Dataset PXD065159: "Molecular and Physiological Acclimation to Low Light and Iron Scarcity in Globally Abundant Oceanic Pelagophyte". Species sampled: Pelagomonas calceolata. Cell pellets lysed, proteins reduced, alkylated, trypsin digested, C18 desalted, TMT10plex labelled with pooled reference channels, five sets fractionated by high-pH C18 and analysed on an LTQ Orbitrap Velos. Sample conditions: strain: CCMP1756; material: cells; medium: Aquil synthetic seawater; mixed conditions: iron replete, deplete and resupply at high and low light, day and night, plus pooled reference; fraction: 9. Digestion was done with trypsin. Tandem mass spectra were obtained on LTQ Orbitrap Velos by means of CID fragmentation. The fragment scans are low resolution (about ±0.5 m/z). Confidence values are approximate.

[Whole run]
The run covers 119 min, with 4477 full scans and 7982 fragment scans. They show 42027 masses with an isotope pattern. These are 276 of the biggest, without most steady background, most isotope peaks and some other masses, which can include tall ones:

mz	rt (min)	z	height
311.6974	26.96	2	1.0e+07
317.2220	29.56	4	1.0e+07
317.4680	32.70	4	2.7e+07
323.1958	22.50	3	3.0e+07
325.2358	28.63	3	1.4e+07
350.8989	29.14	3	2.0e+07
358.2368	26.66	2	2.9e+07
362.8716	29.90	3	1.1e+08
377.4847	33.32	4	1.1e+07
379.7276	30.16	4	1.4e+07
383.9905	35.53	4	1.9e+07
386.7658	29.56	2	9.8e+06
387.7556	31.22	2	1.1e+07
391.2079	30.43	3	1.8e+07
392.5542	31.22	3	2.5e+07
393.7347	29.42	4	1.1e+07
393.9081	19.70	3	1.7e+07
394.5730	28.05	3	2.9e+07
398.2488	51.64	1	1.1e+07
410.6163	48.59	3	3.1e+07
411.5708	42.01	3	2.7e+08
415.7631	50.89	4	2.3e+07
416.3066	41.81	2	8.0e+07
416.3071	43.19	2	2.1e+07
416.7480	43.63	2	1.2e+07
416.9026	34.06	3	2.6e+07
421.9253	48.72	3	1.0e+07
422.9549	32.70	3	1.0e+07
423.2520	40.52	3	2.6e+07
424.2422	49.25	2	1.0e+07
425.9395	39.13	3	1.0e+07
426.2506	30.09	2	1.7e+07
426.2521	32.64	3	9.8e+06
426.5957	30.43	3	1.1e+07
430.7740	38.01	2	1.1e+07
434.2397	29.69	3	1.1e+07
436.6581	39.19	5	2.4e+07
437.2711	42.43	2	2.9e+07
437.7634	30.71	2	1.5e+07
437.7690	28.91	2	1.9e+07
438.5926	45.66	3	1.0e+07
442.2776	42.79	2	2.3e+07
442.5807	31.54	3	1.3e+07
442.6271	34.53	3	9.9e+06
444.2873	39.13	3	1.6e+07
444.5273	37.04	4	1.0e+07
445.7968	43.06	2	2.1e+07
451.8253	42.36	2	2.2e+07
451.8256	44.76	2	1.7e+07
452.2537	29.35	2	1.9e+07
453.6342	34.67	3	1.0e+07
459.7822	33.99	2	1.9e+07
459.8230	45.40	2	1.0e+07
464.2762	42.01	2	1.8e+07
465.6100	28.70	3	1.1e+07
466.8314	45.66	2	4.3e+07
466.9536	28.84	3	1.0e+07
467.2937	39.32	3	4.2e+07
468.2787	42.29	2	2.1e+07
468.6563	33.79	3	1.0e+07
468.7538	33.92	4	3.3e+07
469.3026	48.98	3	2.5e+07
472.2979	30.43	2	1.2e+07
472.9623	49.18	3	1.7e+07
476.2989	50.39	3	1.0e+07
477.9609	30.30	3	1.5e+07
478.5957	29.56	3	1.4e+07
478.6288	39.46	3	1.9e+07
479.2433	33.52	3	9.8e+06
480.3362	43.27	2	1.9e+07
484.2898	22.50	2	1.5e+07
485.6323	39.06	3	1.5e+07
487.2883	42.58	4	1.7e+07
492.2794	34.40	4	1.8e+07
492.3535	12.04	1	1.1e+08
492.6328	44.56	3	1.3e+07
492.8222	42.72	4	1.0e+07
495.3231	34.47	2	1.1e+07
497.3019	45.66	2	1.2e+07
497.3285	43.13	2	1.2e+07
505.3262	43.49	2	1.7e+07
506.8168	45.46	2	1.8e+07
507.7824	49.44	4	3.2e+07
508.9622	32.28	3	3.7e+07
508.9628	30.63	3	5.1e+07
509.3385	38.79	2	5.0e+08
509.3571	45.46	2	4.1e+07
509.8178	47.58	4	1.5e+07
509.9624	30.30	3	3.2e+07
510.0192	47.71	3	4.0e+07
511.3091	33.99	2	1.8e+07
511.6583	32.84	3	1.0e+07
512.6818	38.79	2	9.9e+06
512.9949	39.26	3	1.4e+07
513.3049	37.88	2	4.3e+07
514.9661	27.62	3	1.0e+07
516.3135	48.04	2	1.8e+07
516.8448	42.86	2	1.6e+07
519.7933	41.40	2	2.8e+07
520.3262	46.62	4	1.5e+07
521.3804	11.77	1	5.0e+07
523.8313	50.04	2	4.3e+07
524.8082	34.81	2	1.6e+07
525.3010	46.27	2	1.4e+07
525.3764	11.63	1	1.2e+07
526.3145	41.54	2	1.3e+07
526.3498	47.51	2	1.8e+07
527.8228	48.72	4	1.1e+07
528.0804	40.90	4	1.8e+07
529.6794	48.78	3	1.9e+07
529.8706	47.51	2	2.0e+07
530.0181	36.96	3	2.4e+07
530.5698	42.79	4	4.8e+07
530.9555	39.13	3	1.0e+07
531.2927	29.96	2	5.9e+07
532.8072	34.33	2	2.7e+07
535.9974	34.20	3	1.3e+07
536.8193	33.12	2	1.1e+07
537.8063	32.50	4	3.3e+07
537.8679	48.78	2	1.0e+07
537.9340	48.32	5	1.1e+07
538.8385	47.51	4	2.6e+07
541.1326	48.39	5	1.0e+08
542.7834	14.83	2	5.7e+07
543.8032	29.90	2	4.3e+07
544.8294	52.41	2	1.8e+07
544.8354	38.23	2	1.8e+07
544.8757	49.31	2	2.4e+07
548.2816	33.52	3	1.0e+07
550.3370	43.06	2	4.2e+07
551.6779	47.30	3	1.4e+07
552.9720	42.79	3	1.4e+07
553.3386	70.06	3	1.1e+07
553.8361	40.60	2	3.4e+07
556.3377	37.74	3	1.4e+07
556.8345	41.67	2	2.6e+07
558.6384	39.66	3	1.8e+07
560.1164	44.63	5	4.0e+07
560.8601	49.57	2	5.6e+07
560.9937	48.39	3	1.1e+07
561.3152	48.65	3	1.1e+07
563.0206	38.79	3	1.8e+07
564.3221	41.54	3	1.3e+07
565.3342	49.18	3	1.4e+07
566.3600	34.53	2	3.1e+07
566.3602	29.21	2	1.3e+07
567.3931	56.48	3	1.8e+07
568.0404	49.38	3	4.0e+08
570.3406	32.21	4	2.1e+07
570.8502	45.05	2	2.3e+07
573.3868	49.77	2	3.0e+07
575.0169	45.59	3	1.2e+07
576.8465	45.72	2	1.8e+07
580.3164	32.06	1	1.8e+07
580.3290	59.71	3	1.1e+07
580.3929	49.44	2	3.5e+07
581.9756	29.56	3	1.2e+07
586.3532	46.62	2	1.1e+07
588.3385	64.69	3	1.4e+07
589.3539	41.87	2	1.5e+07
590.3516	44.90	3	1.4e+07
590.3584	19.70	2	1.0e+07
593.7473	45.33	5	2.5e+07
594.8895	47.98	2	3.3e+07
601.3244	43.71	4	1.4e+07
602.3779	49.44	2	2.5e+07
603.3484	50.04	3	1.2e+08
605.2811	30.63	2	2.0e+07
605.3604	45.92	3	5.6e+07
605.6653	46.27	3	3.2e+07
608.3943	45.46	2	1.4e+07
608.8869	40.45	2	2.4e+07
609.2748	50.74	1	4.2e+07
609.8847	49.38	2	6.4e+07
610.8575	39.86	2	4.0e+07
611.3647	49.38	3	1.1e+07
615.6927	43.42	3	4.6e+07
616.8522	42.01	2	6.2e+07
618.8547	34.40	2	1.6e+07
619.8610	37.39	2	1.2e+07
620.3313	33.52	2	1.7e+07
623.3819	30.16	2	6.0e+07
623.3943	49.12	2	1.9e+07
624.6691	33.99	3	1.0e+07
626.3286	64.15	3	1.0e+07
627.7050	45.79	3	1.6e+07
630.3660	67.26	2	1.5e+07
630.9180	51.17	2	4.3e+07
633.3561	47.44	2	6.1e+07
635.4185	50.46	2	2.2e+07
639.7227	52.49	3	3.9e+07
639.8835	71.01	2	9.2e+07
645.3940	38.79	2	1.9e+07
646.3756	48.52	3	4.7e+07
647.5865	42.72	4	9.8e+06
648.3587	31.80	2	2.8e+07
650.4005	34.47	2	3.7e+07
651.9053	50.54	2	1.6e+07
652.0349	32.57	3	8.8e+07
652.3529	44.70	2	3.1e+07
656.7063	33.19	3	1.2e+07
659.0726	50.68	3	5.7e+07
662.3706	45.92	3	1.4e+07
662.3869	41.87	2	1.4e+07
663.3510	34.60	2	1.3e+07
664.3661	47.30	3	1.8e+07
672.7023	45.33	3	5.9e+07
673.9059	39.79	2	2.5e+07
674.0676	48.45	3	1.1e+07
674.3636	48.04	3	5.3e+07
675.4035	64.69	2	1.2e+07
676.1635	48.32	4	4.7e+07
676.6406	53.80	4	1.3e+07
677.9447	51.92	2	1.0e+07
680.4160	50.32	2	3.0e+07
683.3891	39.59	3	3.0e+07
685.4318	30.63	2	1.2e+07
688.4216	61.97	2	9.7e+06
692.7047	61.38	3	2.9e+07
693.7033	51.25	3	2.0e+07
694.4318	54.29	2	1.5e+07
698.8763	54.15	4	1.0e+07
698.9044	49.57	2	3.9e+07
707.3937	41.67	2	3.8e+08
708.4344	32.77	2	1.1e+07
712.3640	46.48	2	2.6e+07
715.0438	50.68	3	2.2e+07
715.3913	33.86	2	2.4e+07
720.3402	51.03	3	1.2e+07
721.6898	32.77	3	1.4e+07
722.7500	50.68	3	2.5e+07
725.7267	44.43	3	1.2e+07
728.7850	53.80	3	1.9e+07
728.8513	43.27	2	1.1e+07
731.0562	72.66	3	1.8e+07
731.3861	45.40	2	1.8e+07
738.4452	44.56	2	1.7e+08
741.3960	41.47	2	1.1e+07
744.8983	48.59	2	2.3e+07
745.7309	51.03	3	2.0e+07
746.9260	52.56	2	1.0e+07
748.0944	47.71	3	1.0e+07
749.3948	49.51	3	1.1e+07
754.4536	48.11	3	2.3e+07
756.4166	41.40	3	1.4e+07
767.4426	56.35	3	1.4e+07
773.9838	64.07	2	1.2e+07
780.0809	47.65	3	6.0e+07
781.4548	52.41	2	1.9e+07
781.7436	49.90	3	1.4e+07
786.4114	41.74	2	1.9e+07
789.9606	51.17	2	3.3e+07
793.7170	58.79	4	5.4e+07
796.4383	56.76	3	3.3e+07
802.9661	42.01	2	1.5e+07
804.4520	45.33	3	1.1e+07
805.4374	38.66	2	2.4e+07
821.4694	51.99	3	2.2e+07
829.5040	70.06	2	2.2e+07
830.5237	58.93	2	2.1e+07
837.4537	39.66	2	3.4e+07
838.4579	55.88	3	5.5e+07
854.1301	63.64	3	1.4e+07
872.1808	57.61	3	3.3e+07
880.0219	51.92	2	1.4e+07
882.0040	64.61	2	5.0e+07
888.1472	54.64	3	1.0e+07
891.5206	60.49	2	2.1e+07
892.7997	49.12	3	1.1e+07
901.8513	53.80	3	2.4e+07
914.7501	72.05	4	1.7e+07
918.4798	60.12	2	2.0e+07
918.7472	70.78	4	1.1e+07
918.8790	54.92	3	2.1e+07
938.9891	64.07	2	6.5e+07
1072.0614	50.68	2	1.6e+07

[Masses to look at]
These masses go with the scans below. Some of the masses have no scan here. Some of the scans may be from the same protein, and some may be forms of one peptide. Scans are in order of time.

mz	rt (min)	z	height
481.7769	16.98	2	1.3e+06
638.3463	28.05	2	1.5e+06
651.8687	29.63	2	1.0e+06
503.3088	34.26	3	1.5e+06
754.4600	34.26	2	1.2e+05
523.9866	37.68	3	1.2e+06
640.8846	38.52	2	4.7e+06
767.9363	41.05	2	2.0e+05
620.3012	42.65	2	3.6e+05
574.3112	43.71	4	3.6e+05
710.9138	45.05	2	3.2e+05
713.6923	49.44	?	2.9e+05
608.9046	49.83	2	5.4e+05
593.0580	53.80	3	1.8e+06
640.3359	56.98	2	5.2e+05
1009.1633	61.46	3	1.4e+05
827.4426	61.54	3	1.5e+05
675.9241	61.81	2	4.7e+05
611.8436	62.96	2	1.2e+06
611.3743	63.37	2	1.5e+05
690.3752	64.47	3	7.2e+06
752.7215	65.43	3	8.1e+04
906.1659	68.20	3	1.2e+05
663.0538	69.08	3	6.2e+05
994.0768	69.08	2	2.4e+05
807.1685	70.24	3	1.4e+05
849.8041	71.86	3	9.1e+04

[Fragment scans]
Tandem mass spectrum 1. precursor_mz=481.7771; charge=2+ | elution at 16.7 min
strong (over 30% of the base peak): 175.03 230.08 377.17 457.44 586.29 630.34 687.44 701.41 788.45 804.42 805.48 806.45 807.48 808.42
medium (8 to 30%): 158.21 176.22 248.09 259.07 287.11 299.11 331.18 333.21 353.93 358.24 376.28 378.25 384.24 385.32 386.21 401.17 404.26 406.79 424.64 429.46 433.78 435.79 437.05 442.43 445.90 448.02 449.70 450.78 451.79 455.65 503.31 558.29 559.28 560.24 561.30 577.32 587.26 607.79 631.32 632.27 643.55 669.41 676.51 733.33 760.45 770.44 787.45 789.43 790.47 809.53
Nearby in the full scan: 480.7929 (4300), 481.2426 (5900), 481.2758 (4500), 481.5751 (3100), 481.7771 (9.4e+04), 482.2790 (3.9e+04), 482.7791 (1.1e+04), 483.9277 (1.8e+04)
Candidate peptides:
* [+229.1629]-GVAETTR (moderate)
From: Glutathione S-transferase (PECAL_3P01710, A0A8J2SPL7), if the peptide is right
Ion assignments:
* 175.03 = y(1)
* 259.07 = a(1) or y(2)-NH3
* 287.11 = b(1)
* 358.24 = a(2)
* 377.17 = y(3)
* 378.25 = y(3) isotope
* 386.21 = b(2)
* 457.44 = b(3)
* 577.32 = y(5)
* 586.29 = b(4)
* 587.26 = b(4) isotope
* 669.41 = b(5)-H2O
* 676.51 = y(6)
* 687.44 = b(5)
* 770.44 = b(6)-H2O
* 788.45 = b(6)
* 789.43 = b(6) isotope

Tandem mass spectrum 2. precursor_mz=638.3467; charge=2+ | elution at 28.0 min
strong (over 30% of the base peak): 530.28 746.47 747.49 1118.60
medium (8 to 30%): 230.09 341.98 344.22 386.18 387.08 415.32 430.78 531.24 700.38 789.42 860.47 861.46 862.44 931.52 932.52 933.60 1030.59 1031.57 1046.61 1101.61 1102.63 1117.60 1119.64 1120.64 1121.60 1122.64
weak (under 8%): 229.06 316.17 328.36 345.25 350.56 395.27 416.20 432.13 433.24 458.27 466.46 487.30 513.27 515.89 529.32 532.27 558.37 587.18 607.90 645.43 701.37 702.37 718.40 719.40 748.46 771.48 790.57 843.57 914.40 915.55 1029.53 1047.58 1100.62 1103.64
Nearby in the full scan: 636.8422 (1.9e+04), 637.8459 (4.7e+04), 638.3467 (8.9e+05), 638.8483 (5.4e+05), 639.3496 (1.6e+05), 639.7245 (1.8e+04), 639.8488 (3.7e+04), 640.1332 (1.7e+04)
Candidate peptides:
* [+229.1629]-NADTSAAAVAR (very strong)
From: CBM20 domain-containing protein (PECAL_4P27890, A0A8J2SYI9)
Ion assignments:
* 316.17 = a(1)
* 344.22 = b(1)
* 345.25 = y(3)
* 415.32 = b(2)
* 487.30 = y(5)
* 513.27 = b(3)-NH3
* 530.28 = b(3)
* 531.24 = b(3) isotope
* 558.37 = y(6)
* 645.43 = y(7)
* 700.38 = b(5)-H2O
* 718.40 = b(5)
* 719.40 = b(5) isotope
* 746.47 = y(8)
* 747.49 = y(8) isotope
* 771.48 = b(6)-H2O
* 789.42 = b(6)
* 790.57 = b(6) isotope
* 860.47 = b(7)
* 861.46 = y(9)
* 862.44 = y(9) isotope
* 915.55 = y(10)-NH3
* 931.52 = b(8)
* 932.52 = y(10)
* 933.60 = y(10) isotope
* 1030.59 = b(9)
* 1031.57 = b(9) isotope
* 1101.61 = b(10)
* 1102.63 = b(10) isotope

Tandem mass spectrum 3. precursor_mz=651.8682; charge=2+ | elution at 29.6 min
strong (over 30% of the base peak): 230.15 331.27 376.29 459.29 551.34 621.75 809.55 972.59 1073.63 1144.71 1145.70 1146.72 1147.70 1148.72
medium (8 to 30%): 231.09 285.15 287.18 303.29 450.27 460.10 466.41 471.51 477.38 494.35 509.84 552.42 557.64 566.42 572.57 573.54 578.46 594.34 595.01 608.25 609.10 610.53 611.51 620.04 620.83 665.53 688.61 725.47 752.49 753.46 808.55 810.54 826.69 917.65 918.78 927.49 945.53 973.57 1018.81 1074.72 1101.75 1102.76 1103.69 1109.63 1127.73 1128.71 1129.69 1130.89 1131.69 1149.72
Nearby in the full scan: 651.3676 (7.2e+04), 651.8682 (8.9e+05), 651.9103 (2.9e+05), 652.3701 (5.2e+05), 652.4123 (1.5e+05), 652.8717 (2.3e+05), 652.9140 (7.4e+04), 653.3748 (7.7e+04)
Candidate peptides:
* [+229.1629]-TYGSSTTK[+229.1629] (very strong)
From: PBP domain-containing protein (PCAL00307_LOCUS15575, A0A6S8WGY9)
Ion assignments:
* 303.29 = a(1)
* 331.27 = b(1)
* 376.29 = y(1)
* 466.41 = a(2)
* 477.38 = y(2)
* 494.35 = b(2)
* 551.34 = b(3)
* 552.42 = b(3) isotope
* 578.46 = y(3)
* 665.53 = y(4)
* 725.47 = b(5)
* 752.49 = y(5)
* 753.46 = y(5) isotope
* 808.55 = b(6)-H2O
* 809.55 = y(6)
* 810.54 = y(6) isotope
* 927.49 = b(7)
* 972.59 = y(7)
* 973.57 = y(7) isotope

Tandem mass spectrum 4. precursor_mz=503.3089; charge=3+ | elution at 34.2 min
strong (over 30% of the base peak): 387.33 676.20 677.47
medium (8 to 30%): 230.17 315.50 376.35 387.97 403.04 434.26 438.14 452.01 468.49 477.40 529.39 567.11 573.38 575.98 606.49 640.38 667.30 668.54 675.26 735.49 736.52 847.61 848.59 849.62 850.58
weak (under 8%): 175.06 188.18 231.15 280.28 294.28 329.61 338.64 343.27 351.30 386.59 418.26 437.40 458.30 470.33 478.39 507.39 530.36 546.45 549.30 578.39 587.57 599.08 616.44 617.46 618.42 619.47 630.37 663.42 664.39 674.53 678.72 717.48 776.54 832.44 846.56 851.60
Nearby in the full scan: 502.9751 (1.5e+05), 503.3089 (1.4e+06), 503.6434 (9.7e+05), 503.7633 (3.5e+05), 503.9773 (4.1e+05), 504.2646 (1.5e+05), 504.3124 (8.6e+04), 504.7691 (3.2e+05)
Candidate peptides:
* [+229.1629]-K[+229.1629]ADEVMK[+229.1629] (very strong)
From: Adenylate kinase active site lid domain-containing protein (PECAL_4P23440, A0A8J2X4Y9)
Ion assignments:
* 376.35 = y(1)
* 387.33 = b(3)^2+
* 452.01 = b(4)^2+
* 507.39 = y(2)
* 567.11 = b(6)^2+
* 587.57 = b(1)
* 606.49 = y(3)
* 735.49 = y(4)
* 736.52 = y(4) isotope

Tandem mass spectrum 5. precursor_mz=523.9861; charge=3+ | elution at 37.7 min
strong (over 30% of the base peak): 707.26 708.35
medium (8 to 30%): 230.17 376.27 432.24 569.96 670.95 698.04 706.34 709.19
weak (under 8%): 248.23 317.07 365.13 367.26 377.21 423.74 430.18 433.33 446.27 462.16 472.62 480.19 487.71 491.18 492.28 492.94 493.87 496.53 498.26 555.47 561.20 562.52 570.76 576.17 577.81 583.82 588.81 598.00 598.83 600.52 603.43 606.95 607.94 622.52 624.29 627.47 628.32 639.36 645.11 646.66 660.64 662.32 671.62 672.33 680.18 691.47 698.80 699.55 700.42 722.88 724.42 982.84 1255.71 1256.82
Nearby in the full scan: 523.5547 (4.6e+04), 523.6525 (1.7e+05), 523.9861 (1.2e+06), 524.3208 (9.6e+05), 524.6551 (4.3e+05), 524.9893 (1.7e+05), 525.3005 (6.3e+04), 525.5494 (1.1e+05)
Candidate peptides:
* [+229.1629]-SDEYLK[+229.1629]K[+229.1629] (very strong)
From: C2H2-type domain-containing protein (PECAL_2P15390, A0A8J2SB26)
Ion assignments:
* 317.07 = b(1)
* 367.26 = y(2)^2+
* 376.27 = y(1)
* 377.21 = y(1) isotope
* 432.24 = b(2)
* 433.33 = b(2) isotope
* 561.20 = b(3)
* 569.96 = y(5)^2+
* 598.00 = b(6)^2+
* 627.47 = y(6)^2+
* 706.34 = b(4)-H2O
* 724.42 = b(4)

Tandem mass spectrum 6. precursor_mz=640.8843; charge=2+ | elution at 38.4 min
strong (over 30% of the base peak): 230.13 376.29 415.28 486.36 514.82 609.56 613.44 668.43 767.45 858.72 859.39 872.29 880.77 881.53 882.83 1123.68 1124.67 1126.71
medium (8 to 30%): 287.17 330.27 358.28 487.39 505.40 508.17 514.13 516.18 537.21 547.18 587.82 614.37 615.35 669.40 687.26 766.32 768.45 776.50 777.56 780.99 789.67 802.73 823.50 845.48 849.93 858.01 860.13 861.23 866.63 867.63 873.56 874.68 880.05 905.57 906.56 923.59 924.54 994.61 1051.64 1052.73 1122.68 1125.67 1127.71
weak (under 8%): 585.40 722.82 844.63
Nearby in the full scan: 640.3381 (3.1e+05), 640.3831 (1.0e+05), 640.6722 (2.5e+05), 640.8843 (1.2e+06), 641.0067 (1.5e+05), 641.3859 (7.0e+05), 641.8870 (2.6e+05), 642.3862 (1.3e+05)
Candidate peptides:
* [+229.1629]-GAGVVYEK[+229.1629] (very strong)
From: Receptor expression-enhancing protein (PCAL00307_LOCUS15523, A0A6S8WG89)
Ion assignments:
* 287.17 = b(1)
* 330.27 = a(2)
* 358.28 = b(2)
* 376.29 = y(1)
* 415.28 = b(3)
* 505.40 = y(2)
* 585.40 = a(5)
* 613.44 = b(5)
* 614.37 = b(5) isotope
* 668.43 = y(3)
* 669.40 = y(3) isotope
* 767.45 = y(4)
* 768.45 = y(4) isotope
* 776.50 = b(6)
* 866.63 = y(5)
* 867.63 = y(5) isotope
* 905.57 = b(7)
* 923.59 = y(6)
* 924.54 = y(6) isotope
* 994.61 = y(7)

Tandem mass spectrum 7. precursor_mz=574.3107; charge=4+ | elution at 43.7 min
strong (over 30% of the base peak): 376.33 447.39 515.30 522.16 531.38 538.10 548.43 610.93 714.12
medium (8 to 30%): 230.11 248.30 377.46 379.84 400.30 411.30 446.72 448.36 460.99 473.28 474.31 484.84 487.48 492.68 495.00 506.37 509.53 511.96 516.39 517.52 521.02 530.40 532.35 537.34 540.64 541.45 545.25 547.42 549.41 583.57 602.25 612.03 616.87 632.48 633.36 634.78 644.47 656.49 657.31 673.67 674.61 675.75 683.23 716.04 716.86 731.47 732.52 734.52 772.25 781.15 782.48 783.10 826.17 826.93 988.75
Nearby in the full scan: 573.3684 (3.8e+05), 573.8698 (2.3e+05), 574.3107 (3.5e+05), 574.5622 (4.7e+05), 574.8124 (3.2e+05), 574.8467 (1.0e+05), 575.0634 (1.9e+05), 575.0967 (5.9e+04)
Candidate peptides: no peptide assigned

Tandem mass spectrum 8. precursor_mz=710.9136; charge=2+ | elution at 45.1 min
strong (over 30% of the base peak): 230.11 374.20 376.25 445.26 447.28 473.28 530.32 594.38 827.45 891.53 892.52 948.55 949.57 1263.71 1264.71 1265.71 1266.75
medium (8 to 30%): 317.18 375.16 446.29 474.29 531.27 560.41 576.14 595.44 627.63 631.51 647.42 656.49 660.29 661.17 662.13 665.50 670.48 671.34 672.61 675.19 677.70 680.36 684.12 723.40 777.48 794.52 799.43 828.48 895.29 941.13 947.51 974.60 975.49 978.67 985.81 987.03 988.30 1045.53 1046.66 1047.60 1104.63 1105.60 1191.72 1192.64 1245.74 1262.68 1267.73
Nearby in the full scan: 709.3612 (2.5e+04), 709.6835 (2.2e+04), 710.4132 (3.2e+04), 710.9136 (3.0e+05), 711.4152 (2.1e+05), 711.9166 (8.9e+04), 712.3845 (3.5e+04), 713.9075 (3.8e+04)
Candidate peptides:
* [+229.1629]-SGVGPAEFAK[+229.1629] (very strong)
From: ADP/ATP translocase (PECAL_1P12000, A0A8J2SFH5)
Ion assignments:
* 317.18 = b(1)
* 374.20 = b(2)
* 375.16 = b(2) isotope
* 376.25 = y(1)
* 445.26 = a(3)
* 447.28 = y(2)
* 473.28 = b(3)
* 474.29 = b(3) isotope
* 530.32 = b(4)
* 531.27 = b(4) isotope
* 594.38 = y(3)
* 595.44 = y(3) isotope
* 680.36 = b(6)-H2O
* 723.40 = y(4)
* 794.52 = y(5)
* 799.43 = a(7)
* 827.45 = b(7)
* 828.48 = b(7) isotope
* 891.53 = y(6)
* 892.52 = y(6) isotope
* 948.55 = y(7)
* 949.57 = y(7) isotope
* 974.60 = b(8)
* 975.49 = b(8) isotope
* 1045.53 = b(9)
* 1046.66 = b(9) isotope
* 1047.60 = y(8)
* 1104.63 = y(9)
* 1105.60 = y(9) isotope

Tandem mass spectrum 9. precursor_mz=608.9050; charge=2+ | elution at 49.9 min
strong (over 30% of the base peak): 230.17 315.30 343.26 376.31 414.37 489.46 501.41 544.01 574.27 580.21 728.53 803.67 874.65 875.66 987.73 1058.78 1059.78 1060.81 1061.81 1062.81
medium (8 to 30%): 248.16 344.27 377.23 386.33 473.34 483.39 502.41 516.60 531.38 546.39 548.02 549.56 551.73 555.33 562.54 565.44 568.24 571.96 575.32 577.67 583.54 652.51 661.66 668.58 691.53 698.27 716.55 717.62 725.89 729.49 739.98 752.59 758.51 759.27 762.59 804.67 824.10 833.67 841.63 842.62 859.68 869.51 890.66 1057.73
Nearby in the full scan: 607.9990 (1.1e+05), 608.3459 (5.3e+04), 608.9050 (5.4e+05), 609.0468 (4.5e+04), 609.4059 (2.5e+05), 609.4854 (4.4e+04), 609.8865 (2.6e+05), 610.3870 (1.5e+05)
Candidate peptides:
* [+229.1629]-IASINIK[+229.1629] (strong)
From: microtubule-severing ATPase (PCAL00307_LOCUS11436, A0A7S4E882)
Ion assignments:
* 315.30 = a(1)
* 343.26 = b(1)
* 376.31 = y(1)
* 377.23 = y(1) isotope
* 386.33 = a(2)
* 414.37 = b(2)
* 473.34 = a(3)
* 483.39 = b(3)-H2O
* 489.46 = y(2)
* 501.41 = b(3)
* 502.41 = b(3) isotope
* 716.55 = y(4)
* 728.53 = b(5)
* 729.49 = b(5) isotope
* 803.67 = y(5)
* 804.67 = y(5) isotope
* 841.63 = b(6)
* 842.62 = b(6) isotope
* 874.65 = y(6)
* 875.66 = y(6) isotope

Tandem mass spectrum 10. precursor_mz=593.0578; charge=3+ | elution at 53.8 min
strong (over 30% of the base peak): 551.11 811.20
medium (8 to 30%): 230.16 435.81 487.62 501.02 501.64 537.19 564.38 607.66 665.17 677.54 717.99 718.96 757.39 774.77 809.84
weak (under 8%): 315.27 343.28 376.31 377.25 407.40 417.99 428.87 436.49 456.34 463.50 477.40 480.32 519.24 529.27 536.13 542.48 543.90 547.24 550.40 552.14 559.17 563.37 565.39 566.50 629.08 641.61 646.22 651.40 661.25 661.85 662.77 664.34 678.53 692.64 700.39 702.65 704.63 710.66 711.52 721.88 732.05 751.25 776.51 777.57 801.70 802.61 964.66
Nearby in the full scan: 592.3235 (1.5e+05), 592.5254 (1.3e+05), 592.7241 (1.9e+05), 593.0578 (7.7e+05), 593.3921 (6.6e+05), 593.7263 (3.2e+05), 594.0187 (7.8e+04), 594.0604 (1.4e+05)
Candidate peptides:
* [+229.1629]-ILK[+229.1629]GMVISTK[+229.1629] (very strong)
From: Small ribosomal subunit protein uS17 N-terminal domain-containing protein (PCAL00307_LOCUS7682, A0A6S8T3U0)
Ion assignments:
* 315.27 = a(1)
* 343.28 = b(1)
* 376.31 = y(1)
* 377.25 = y(1) isotope
* 435.81 = b(4)^2+
* 456.34 = b(2)
* 477.40 = y(2)
* 501.64 = b(5)^2+
* 551.11 = b(6)^2+
* 564.38 = y(3)
* 565.39 = y(3) isotope
* 607.66 = b(7)^2+
* 677.54 = y(4)
* 678.53 = y(4) isotope
* 717.99 = y(9)^2+
* 776.51 = y(5)
* 777.57 = y(5) isotope
* 964.66 = y(7)

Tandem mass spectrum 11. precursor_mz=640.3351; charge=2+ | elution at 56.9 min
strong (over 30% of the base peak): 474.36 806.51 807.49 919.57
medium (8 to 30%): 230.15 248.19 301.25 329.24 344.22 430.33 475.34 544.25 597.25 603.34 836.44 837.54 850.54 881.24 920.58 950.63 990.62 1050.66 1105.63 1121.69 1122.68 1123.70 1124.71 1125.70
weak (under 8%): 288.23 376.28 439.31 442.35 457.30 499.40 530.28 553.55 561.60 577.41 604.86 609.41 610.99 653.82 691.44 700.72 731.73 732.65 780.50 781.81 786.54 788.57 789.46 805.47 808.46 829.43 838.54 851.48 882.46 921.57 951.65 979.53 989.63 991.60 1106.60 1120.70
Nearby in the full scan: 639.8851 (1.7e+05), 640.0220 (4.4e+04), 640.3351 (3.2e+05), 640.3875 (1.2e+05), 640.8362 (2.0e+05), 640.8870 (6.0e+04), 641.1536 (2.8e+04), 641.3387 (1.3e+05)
Candidate peptides:
* [+229.1629]-AEFNDLWR (very strong)
From: Uncharacterized protein (PCAL00307_LOCUS6959, A0A7S3ZRN6)
Ion assignments:
* 301.25 = b(1)
* 344.22 = y(2)-NH3
* 430.33 = b(2)
* 457.30 = y(3)-NH3
* 474.36 = y(3)
* 475.34 = y(3) isotope
* 577.41 = b(3)
* 691.44 = b(4)
* 788.57 = b(5)-H2O
* 789.46 = b(5)-NH3
* 806.51 = b(5)
* 807.49 = b(5) isotope
* 850.54 = y(6)
* 851.48 = y(6) isotope
* 919.57 = b(6)
* 920.58 = b(6) isotope
* 979.53 = y(7)
* 1105.63 = b(7)
* 1106.60 = b(7) isotope

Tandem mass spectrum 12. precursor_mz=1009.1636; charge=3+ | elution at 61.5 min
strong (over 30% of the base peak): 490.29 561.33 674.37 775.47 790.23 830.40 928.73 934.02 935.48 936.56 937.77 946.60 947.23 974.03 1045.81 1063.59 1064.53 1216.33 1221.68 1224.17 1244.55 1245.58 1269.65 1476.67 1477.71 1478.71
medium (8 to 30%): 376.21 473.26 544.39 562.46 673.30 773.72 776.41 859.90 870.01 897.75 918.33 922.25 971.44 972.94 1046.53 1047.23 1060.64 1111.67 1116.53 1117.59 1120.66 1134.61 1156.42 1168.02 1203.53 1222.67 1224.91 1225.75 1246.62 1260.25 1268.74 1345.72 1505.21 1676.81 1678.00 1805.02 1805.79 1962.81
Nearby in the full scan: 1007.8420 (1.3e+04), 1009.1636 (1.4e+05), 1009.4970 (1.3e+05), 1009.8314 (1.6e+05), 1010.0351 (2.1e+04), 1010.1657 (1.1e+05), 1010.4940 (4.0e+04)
Candidate peptides:
* [+42.0106]-ALPGMADDRFQTMSLQSAGAC[+57.0215]TIANK[+229.1629] (very strong)
From: Uncharacterized protein (PECAL_4P28080, A0A8J2SQX5)
Ion assignments:
* 376.21 = y(1)
* 473.26 = y(2)-NH3
* 490.29 = y(2)
* 544.39 = y(3)-NH3
* 561.33 = y(3)
* 562.46 = y(3) isotope
* 673.30 = b(12)^2+
* 674.37 = y(4)
* 775.47 = y(5)
* 776.41 = y(5) isotope
* 934.02 = y(24)^3+
* 935.48 = y(6)
* 936.56 = y(6) isotope
* 946.60 = b(17)^2+
* 971.44 = y(25)^3+
* 972.94 = b(18)-H2O^2+
* 1045.81 = b(20)^2+
* 1063.59 = y(8)
* 1064.53 = y(8) isotope
* 1116.53 = b(10)
* 1117.59 = y(9)-NH3 or b(21)-NH3^2+
* 1134.61 = y(9)
* 1168.02 = b(22)-NH3^2+ or b(22)-H2O^2+
* 1203.53 = y(10)-H2O
* 1221.68 = y(10)
* 1222.67 = y(10) isotope
* 1224.17 = b(23)-H2O^2+
* 1244.55 = b(11)
* 1245.58 = b(11) isotope
* 1268.74 = b(24)^2+
* 1345.72 = b(12)
* 1476.67 = b(13)
* 1477.71 = b(13) isotope
* 1676.81 = b(15)
* 1678.00 = b(15) isotope
* 1962.81 = b(18)

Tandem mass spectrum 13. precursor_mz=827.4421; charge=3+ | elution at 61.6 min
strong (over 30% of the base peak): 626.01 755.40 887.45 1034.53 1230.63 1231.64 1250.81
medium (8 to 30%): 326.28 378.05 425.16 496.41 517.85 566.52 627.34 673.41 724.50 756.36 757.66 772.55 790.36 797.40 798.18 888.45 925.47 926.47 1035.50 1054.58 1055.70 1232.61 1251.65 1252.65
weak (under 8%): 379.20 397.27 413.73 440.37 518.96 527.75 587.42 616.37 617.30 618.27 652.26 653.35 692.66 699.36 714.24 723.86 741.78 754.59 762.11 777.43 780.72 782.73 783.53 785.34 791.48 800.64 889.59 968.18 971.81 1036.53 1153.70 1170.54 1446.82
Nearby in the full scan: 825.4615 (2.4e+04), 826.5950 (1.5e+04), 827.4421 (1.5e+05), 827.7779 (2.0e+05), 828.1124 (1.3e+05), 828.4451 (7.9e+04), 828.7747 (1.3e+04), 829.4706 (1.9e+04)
Candidate peptides:
* [+229.1629]-SEGLGVDFPVPVEVAPAFHQR (very strong)
From: Ribokinase (PECAL_4P06230, A0A8J2SMY7)
Ion assignments:
* 413.73 = y(7)^2+
* 440.37 = y(3)
* 517.85 = b(8)^2+
* 527.75 = y(9)^2+
* 566.52 = b(9)^2+
* 587.42 = y(4)
* 616.37 = b(4)
* 626.01 = y(11)^2+
* 673.41 = b(5)
* 723.86 = y(13)^2+
* 755.40 = y(6)
* 756.36 = y(6) isotope
* 772.55 = b(6)
* 797.40 = y(14)^2+
* 887.45 = b(7)
* 888.45 = b(7) isotope
* 925.47 = y(8)
* 926.47 = y(8) isotope
* 1034.53 = b(8)
* 1035.50 = b(8) isotope
* 1054.58 = y(9)
* 1055.70 = y(9) isotope
* 1230.63 = b(10)
* 1231.64 = b(10) isotope
* 1250.81 = y(11)
* 1251.65 = y(11) isotope
* 1446.82 = y(13)

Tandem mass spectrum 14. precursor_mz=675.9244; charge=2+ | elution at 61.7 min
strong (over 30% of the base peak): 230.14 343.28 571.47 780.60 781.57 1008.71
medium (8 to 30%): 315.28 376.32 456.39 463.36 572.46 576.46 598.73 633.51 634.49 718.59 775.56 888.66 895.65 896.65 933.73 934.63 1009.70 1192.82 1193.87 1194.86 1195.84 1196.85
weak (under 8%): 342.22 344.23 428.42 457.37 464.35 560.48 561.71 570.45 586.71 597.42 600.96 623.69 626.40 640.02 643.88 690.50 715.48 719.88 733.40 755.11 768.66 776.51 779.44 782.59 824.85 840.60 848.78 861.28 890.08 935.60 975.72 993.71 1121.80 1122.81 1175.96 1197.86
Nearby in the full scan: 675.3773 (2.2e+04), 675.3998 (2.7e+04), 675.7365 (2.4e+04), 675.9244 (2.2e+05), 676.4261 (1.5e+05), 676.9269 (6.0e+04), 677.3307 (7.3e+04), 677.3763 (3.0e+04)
Candidate peptides:
* [+229.1629]-LIDFGLSK[+229.1629] (strong)
* [+229.1629]-IIDFGLSK[+229.1629] (very weak)
I/L variants: identical fragment masses.
From: Protein kinase domain-containing protein (PCAL00307_LOCUS15591, A0A7S4EAJ2)
Ion assignments (first sequence):
* 315.28 = a(1)
* 343.28 = b(1)
* 376.32 = y(1)
* 428.42 = a(2)
* 456.39 = b(2)
* 457.37 = b(2) isotope
* 463.36 = y(2)
* 464.35 = y(2) isotope
* 571.47 = b(3)
* 572.46 = b(3) isotope
* 576.46 = y(3)
* 633.51 = y(4)
* 634.49 = y(4) isotope
* 690.50 = a(4)
* 718.59 = b(4)
* 775.56 = b(5)
* 776.51 = b(5) isotope
* 780.60 = y(5)
* 781.57 = y(5) isotope
* 888.66 = b(6)
* 895.65 = y(6)
* 896.65 = y(6) isotope
* 975.72 = b(7)
* 1008.71 = y(7)
* 1009.70 = y(7) isotope

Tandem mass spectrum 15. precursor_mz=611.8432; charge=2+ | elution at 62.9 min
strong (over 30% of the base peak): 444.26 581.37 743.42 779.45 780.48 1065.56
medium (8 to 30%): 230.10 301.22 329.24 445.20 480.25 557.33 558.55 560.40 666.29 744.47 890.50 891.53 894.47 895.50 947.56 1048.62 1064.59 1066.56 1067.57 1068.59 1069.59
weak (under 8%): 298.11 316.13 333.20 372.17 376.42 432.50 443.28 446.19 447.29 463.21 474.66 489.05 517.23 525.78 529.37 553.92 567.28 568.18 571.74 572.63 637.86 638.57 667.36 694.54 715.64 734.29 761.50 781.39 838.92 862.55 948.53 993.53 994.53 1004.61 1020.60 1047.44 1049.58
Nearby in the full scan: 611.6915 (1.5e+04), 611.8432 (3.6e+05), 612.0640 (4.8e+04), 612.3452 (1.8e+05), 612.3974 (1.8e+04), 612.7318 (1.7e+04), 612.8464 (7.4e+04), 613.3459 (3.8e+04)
Candidate peptides:
* [+229.1629]-VDLWFGTR (very strong)
From: Large ribosomal subunit protein uL6 alpha-beta domain-containing protein (PECAL_4P03220, A0A8J2WY53)
Ion assignments:
* 301.22 = a(1)
* 316.13 = y(3)-NH3
* 329.24 = b(1)
* 333.20 = y(3)
* 444.26 = b(2)
* 445.20 = b(2) isotope
* 463.21 = y(4)-NH3
* 480.25 = y(4)
* 529.37 = a(3)
* 557.33 = b(3)
* 666.29 = y(5)
* 667.36 = y(5) isotope
* 743.42 = b(4)
* 744.47 = b(4) isotope
* 761.50 = y(6)-H2O
* 779.45 = y(6)
* 780.48 = y(6) isotope
* 862.55 = a(5)
* 890.50 = b(5)
* 891.53 = b(5) isotope
* 894.47 = y(7)
* 895.50 = y(7) isotope
* 947.56 = b(6)
* 948.53 = b(6) isotope
* 1020.60 = a(7)
* 1048.62 = b(7)
* 1049.58 = b(7) isotope

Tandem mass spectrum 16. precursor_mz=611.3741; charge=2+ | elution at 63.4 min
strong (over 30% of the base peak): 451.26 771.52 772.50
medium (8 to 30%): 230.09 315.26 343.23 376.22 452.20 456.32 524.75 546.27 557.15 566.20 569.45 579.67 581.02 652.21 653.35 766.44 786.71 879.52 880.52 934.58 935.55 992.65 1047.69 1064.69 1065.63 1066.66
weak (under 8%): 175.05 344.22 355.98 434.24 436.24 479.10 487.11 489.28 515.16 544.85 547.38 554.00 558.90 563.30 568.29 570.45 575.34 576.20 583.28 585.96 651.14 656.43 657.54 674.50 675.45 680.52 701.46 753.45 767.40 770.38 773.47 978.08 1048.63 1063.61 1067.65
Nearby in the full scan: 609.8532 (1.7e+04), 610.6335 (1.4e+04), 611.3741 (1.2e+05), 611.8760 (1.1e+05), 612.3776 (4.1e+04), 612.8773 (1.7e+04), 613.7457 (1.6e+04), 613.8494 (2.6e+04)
Candidate peptides:
* [+229.1629]-LLLSDYIR (very strong)
From: Cleavage and polyadenylation specificity factor subunit 3 (PECAL_1P17790, A0A8J2SCU8)
Ion assignments:
* 175.05 = y(1)
* 315.26 = a(1)
* 343.23 = b(1)
* 434.24 = y(3)-NH3
* 451.26 = y(3)
* 452.20 = y(3) isotope
* 456.32 = b(2)
* 566.20 = y(4)
* 569.45 = b(3)
* 570.45 = b(3) isotope
* 653.35 = y(5)
* 656.43 = b(4)
* 753.45 = b(5)-H2O
* 766.44 = y(6)
* 767.40 = y(6) isotope
* 771.52 = b(5)
* 772.50 = b(5) isotope
* 879.52 = y(7)
* 880.52 = y(7) isotope
* 934.58 = b(6)
* 935.55 = b(6) isotope
* 1047.69 = b(7)
* 1048.63 = b(7) isotope

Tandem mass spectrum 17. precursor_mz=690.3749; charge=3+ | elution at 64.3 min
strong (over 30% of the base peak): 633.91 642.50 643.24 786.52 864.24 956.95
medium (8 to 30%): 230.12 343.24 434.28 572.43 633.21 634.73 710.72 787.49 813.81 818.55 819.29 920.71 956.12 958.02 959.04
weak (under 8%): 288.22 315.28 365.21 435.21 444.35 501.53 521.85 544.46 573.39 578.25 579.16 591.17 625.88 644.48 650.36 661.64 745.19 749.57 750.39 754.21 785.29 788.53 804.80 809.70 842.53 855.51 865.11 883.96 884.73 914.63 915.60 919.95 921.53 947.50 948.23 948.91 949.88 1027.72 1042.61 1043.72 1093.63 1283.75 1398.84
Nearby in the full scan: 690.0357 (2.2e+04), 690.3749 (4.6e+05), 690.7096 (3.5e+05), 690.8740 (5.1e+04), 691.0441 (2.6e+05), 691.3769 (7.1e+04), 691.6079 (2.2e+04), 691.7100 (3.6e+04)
Candidate peptides:
* SDVQAREGK[+229.1629]AEPQTPAR (very weak)
From: Protein kinase domain-containing protein (PECAL_5P23700, A0A8J2SYW7), if the peptide is right
Ion assignments:
* 343.24 = y(3)
* 444.35 = y(4)
* 572.43 = y(5)
* 573.39 = y(5) isotope
* 642.50 = y(10)^2+
* 749.57 = b(12)^2+
* 785.29 = y(12)^2+
* 786.52 = b(7)
* 787.49 = b(7) isotope
* 813.81 = b(13)^2+
* 864.24 = b(14)^2+
* 884.73 = y(14)^2+
* 948.23 = b(16)^2+
* 1283.75 = y(10)

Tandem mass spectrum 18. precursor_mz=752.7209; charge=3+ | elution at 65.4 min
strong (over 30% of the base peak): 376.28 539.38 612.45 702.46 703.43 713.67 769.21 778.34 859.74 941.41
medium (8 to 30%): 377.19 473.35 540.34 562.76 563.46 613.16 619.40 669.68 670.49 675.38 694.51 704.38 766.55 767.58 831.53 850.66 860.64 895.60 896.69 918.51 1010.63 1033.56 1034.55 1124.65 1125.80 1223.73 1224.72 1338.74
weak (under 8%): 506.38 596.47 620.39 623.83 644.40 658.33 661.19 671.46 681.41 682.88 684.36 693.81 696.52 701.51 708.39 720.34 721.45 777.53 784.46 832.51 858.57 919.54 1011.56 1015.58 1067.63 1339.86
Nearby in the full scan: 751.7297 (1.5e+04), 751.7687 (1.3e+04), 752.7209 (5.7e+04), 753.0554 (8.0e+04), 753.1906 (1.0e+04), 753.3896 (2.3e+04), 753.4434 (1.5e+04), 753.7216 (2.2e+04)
Candidate peptides:
* [+229.1629]-YLLFEDGGVDSEYYK[+229.1629] (very strong)
From: FBA domain-containing protein (PCAL00307_LOCUS17527, A0A7S4EBE9)
Ion assignments:
* 376.28 = y(1)
* 377.19 = y(1) isotope
* 506.38 = b(2)
* 539.38 = y(2)
* 540.34 = y(2) isotope
* 562.76 = b(8)^2+
* 612.45 = b(9)^2+
* 619.40 = b(3)
* 620.39 = b(3) isotope
* 623.83 = y(9)^2+
* 681.41 = y(10)^2+
* 684.36 = y(3)-H2O
* 702.46 = y(3)
* 703.43 = y(3) isotope
* 713.67 = b(11)^2+
* 766.55 = b(4)
* 769.21 = b(12)-H2O^2+
* 778.34 = b(12)^2+
* 831.53 = y(4)
* 832.51 = y(4) isotope
* 850.66 = b(13)-H2O^2+
* 859.74 = b(13)^2+
* 895.60 = b(5)
* 896.69 = b(5) isotope
* 918.51 = y(5)
* 919.54 = y(5) isotope
* 941.41 = b(14)^2+
* 1010.63 = b(6)
* 1011.56 = b(6) isotope
* 1015.58 = y(6)-H2O
* 1033.56 = y(6)
* 1034.55 = y(6) isotope
* 1067.63 = b(7)
* 1124.65 = b(8)
* 1125.80 = b(8) isotope
* 1223.73 = b(9)
* 1224.72 = b(9) isotope
* 1338.74 = b(10)
* 1339.86 = b(10) isotope

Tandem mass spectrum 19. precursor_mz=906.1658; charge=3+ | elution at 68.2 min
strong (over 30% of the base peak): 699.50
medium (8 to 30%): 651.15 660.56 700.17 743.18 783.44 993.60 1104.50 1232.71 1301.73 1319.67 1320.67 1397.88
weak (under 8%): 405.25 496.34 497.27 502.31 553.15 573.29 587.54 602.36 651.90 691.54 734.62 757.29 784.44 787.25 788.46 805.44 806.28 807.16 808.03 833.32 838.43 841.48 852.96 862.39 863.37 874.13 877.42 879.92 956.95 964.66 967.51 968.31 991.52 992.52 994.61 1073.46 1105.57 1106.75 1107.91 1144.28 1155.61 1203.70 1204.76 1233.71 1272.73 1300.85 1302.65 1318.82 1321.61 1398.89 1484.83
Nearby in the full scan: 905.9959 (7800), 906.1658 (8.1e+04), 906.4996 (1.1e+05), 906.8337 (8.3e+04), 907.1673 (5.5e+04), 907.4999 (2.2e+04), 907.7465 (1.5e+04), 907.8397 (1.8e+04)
Candidate peptides:
* [+229.1629]-ATGQSMWLQSPPPLPLPLAAQQR (very strong)
From: Uncharacterized protein (PECAL_4P17190, A0A8J2X167)
Ion assignments:
* 651.15 = y(12)^2+
* 660.56 = b(10)^2+
* 699.50 = y(13)^2+
* 743.18 = y(14)^2+
* 783.44 = y(7)
* 784.44 = y(7) isotope
* 805.44 = b(6)
* 806.28 = b(6) isotope
* 807.16 = y(15)^2+
* 862.39 = b(14)^2+
* 967.51 = b(16)^2+
* 991.52 = b(7)
* 992.52 = b(7) isotope
* 993.60 = y(9)
* 994.61 = y(9) isotope
* 1104.50 = b(8)
* 1105.57 = b(8) isotope
* 1203.70 = y(11)
* 1204.76 = y(11) isotope
* 1232.71 = b(9)
* 1233.71 = b(9) isotope
* 1300.85 = y(12)
* 1301.73 = b(10)-H2O
* 1319.67 = b(10)
* 1320.67 = b(10) isotope
* 1397.88 = y(13)
* 1398.89 = y(13) isotope

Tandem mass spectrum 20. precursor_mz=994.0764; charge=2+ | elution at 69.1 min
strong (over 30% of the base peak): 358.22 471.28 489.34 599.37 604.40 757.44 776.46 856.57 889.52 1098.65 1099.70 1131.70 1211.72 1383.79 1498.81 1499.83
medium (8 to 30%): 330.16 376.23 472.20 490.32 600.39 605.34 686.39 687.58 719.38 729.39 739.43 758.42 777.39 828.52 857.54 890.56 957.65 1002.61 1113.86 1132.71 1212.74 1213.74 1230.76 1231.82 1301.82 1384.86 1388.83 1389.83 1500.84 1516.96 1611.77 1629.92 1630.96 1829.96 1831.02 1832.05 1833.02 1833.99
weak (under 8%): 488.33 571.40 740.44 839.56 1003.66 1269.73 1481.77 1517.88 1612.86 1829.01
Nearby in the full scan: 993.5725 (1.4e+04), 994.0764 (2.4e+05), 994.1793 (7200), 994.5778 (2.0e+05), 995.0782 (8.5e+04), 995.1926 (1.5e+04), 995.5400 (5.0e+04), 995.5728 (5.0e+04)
Candidate peptides:
* [+229.1629]-QLQSAVELLGDDLK[+229.1629] (very strong)
From: peptidylprolyl isomerase (PECAL_6P08590, A0A8J2T1G1)
Ion assignments:
* 330.16 = a(1)
* 358.22 = b(1)
* 376.23 = y(1)
* 471.28 = b(2)
* 472.20 = b(2) isotope
* 489.34 = y(2)
* 490.32 = y(2) isotope
* 571.40 = a(3)
* 599.37 = b(3)
* 600.39 = b(3) isotope
* 604.40 = y(3)
* 605.34 = y(3) isotope
* 686.39 = b(4)
* 687.58 = b(4) isotope
* 719.38 = y(4)
* 729.39 = a(5)
* 739.43 = b(5)-H2O
* 757.44 = b(5)
* 776.46 = y(5)
* 777.39 = y(5) isotope
* 828.52 = a(6)
* 839.56 = b(6)-NH3
* 856.57 = b(6)
* 857.54 = b(6) isotope
* 889.52 = y(6)
* 890.56 = y(6) isotope
* 1002.61 = y(7)
* 1003.66 = y(7) isotope
* 1098.65 = b(8)
* 1099.70 = b(8) isotope
* 1131.70 = y(8)
* 1132.71 = y(8) isotope
* 1211.72 = b(9)
* 1230.76 = y(9)
* 1231.82 = y(9) isotope
* 1301.82 = y(10)
* 1383.79 = b(11)
* 1384.86 = b(11) isotope
* 1388.83 = y(11)
* 1389.83 = y(11) isotope
* 1481.77 = b(12)-NH3
* 1498.81 = b(12)
* 1499.83 = y(12)-NH3
* 1500.84 = y(12)-NH3 isotope
* 1516.96 = y(12)
* 1517.88 = y(12) isotope
* 1611.77 = b(13)
* 1629.92 = y(13)
* 1630.96 = y(13) isotope

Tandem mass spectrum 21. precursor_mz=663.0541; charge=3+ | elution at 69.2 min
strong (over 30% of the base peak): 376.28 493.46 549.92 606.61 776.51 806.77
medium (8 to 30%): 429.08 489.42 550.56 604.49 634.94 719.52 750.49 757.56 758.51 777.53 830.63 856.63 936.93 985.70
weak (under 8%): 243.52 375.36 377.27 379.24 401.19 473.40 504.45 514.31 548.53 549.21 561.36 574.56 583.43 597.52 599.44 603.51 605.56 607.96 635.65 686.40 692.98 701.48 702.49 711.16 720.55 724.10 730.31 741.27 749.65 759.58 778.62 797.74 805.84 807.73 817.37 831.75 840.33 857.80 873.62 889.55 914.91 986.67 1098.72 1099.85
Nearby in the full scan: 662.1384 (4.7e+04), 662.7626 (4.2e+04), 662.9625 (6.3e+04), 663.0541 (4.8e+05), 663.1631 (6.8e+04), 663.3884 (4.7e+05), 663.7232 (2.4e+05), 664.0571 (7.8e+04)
Same neutral mass as scan 20, in a different charge state and at about the same time. Shared peaks include scan 20's b(6), b(8), y(1), y(2), y(3), y(4), y(5) and y(6).
Candidate peptides:
* [+229.1629]-QLQSAVELLGDDLK[+229.1629] (very strong)
From: peptidylprolyl isomerase (PECAL_6P08590, A0A8J2T1G1)
Ion assignments:
* 376.28 = y(1)
* 377.27 = y(1) isotope
* 429.08 = b(6)^2+
* 489.42 = y(2)
* 493.46 = b(7)^2+
* 549.92 = b(8)^2+
* 599.44 = b(3)
* 604.49 = y(3)
* 605.56 = y(3) isotope
* 606.61 = b(9)^2+
* 634.94 = b(10)^2+
* 701.48 = y(4)-H2O
* 702.49 = y(4)-NH3
* 719.52 = y(4)
* 720.55 = y(4) isotope
* 757.56 = b(5)
* 758.51 = y(5)-H2O
* 759.58 = y(5)-H2O isotope
* 776.51 = y(5)
* 777.53 = y(5) isotope
* 806.77 = b(13)^2+
* 856.63 = b(6)
* 857.80 = b(6) isotope
* 889.55 = y(6)
* 985.70 = b(7) or y(7)-NH3
* 1098.72 = b(8)
* 1099.85 = b(8) isotope

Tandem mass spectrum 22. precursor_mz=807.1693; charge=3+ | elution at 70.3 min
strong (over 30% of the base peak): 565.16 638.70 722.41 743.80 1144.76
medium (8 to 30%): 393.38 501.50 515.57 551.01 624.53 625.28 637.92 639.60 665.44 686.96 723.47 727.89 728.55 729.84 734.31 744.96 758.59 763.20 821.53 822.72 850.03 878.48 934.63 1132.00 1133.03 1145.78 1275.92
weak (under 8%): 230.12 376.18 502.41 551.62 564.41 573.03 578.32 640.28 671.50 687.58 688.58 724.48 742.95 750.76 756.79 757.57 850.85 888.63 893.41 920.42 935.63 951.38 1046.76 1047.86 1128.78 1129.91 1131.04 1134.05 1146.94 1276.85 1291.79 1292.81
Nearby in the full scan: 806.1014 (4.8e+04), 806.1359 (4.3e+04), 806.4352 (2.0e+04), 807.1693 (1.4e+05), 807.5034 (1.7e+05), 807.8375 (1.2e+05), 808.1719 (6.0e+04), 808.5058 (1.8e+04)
Candidate peptides:
* [+229.1629]-VVK[+229.1629]PFVFPLLVGSK[+229.1629]SD (very strong)
From: Receptor expression-enhancing protein (PCAL00307_LOCUS15523, A0A6S8WG89)
Ion assignments:
* 393.38 = b(3)^2+
* 515.57 = b(5)^2+ or y(8)-H2O^2+
* 565.16 = b(6)^2+
* 573.03 = y(9)^2+
* 578.32 = y(3)
* 638.70 = b(7)^2+
* 665.44 = y(4)
* 686.96 = b(8)^2+ or y(11)-H2O^2+
* 722.41 = y(5)
* 723.47 = y(5) isotope
* 743.80 = b(9)^2+
* 757.57 = a(3)
* 763.20 = b(15)^3+
* 821.53 = y(6)
* 822.72 = y(6) isotope
* 850.03 = b(11)^2+
* 878.48 = b(12)^2+
* 934.63 = y(7)
* 935.63 = y(7) isotope
* 1128.78 = b(6)
* 1129.91 = b(6) isotope
* 1144.76 = y(9)
* 1145.78 = y(9) isotope
* 1275.92 = b(7)
* 1276.85 = b(7) isotope
* 1291.79 = y(10)
* 1292.81 = y(10) isotope

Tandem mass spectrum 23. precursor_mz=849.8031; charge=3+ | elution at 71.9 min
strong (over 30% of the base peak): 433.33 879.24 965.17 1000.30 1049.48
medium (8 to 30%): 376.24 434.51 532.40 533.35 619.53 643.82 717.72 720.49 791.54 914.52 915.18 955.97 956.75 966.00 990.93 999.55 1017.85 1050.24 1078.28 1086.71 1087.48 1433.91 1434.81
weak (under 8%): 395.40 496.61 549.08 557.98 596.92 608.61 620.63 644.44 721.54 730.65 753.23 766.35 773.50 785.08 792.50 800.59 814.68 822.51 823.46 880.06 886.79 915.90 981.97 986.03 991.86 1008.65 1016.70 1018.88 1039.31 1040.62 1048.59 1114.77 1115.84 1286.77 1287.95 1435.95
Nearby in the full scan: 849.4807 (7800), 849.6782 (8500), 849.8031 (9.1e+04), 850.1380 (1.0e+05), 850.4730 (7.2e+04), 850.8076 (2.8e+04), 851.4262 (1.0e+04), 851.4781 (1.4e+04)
Candidate peptides:
* [+229.1629]-ALLEEGDEEAFPLLATSVGK[+229.1629] (very strong)
From: Protein kinase domain-containing protein (PCAL00307_LOCUS15591, A0A7S4EAJ2)
Ion assignments:
* 376.24 = y(1)
* 433.33 = y(2)
* 434.51 = y(2) isotope
* 532.40 = y(3)
* 533.35 = y(3) isotope
* 557.98 = y(9)^2+
* 619.53 = y(4)
* 620.63 = y(4) isotope
* 643.82 = b(10)^2+
* 717.72 = b(11)^2+
* 720.49 = y(5)
* 721.54 = y(5) isotope
* 773.50 = y(6)-H2O
* 791.54 = y(6)
* 792.50 = y(6) isotope
* 822.51 = b(13)^2+
* 879.24 = b(14)^2+
* 914.52 = b(15)^2+
* 965.17 = b(16)^2+
* 999.55 = b(17)-H2O^2+ or y(8)-H2O
* 1008.65 = b(17)^2+
* 1017.85 = y(8)
* 1018.88 = y(8) isotope
* 1049.48 = b(18)-H2O^2+
* 1086.71 = b(8) or b(19)^2+
* 1114.77 = y(9)
* 1115.84 = y(9) isotope
* 1286.77 = b(10)
* 1287.95 = b(10) isotope
* 1433.91 = b(11)
* 1434.81 = b(11) isotope

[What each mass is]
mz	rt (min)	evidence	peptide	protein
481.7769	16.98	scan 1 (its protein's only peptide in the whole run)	[+229.1629]-GVAETTR (uncertain)	Glutathione S-transferase (A0A8J2SPL7), if the peptide is right (rests on one peptide)
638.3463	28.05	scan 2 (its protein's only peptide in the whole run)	[+229.1629]-NADTSAAAVAR	CBM20 domain-containing protein (A0A8J2SYI9) (rests on one peptide)
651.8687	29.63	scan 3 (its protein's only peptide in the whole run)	[+229.1629]-TYGSSTTK[+229.1629]	PBP domain-containing protein (A0A6S8WGY9) (rests on one peptide)
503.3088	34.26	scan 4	[+229.1629]-K[+229.1629]ADEVMK[+229.1629]	Adenylate kinase active site lid domain-containing protein (A0A8J2X4Y9)
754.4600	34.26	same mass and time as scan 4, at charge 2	[+229.1629]-K[+229.1629]ADEVMK[+229.1629]	Adenylate kinase active site lid domain-containing protein (A0A8J2X4Y9)
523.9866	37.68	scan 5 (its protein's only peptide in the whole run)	[+229.1629]-SDEYLK[+229.1629]K[+229.1629]	C2H2-type domain-containing protein (A0A8J2SB26) (rests on one peptide)
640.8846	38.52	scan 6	[+229.1629]-GAGVVYEK[+229.1629]	Receptor expression-enhancing protein (A0A6S8WG89)
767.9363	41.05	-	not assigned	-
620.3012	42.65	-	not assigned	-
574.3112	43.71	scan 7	not assigned	-
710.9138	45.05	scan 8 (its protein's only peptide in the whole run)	[+229.1629]-SGVGPAEFAK[+229.1629]	ADP/ATP translocase (A0A8J2SFH5) (rests on one peptide)
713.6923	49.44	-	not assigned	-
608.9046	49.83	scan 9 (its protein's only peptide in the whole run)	[+229.1629]-IASINIK[+229.1629]	microtubule-severing ATPase (A0A7S4E882) (rests on one peptide)
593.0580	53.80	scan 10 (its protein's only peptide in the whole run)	[+229.1629]-ILK[+229.1629]GMVISTK[+229.1629]	Small ribosomal subunit protein uS17 N-terminal domain-containing protein (A0A6S8T3U0) (rests on one peptide)
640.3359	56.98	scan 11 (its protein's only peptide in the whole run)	[+229.1629]-AEFNDLWR	Uncharacterized protein (A0A7S3ZRN6) (rests on one peptide)
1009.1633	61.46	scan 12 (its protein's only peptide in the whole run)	[+42.0106]-ALPGMADDRFQTMSLQSAGAC[+57.0215]TIANK[+229.1629]	Uncharacterized protein (A0A8J2SQX5) (rests on one peptide)
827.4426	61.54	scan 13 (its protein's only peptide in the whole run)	[+229.1629]-SEGLGVDFPVPVEVAPAFHQR	Ribokinase (A0A8J2SMY7) (rests on one peptide)
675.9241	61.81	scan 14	[+229.1629]-LIDFGLSK[+229.1629]	Protein kinase domain-containing protein (A0A7S4EAJ2)
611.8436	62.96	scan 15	[+229.1629]-VDLWFGTR	Large ribosomal subunit protein uL6 alpha-beta domain-containing protein (A0A8J2WY53)
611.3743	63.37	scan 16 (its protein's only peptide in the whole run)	[+229.1629]-LLLSDYIR	Cleavage and polyadenylation specificity factor subunit 3 (A0A8J2SCU8) (rests on one peptide)
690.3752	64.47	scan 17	SDVQAREGK[+229.1629]AEPQTPAR (only a guess)	Protein kinase domain-containing protein (A0A8J2SYW7), if the peptide is right
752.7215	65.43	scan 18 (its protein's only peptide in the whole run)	[+229.1629]-YLLFEDGGVDSEYYK[+229.1629]	FBA domain-containing protein (A0A7S4EBE9) (rests on one peptide)
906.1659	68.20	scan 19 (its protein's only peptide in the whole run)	[+229.1629]-ATGQSMWLQSPPPLPLPLAAQQR	Uncharacterized protein (A0A8J2X167) (rests on one peptide)
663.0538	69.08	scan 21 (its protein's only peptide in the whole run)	[+229.1629]-QLQSAVELLGDDLK[+229.1629]	peptidylprolyl isomerase (A0A8J2T1G1) (rests on one peptide)
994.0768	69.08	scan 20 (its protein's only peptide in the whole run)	[+229.1629]-QLQSAVELLGDDLK[+229.1629]	peptidylprolyl isomerase (A0A8J2T1G1) (rests on one peptide)
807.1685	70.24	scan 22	[+229.1629]-VVK[+229.1629]PFVFPLLVGSK[+229.1629]SD	Receptor expression-enhancing protein (A0A6S8WG89)
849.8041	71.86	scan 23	[+229.1629]-ALLEEGDEEAFPLLATSVGK[+229.1629]	Protein kinase domain-containing protein (A0A7S4EAJ2)

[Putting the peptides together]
- Scans 6 and 22: 2 peptides of Receptor expression-enhancing protein (PCAL00307_LOCUS15523, A0A6S8WG89). These scans cover residues 133-156 of its 156 residues.
- Scans 14 and 23: 2 peptides of Protein kinase domain-containing protein (PCAL00307_LOCUS15591, A0A7S4EAJ2). These scans cover residues 201-228 of its 652 residues.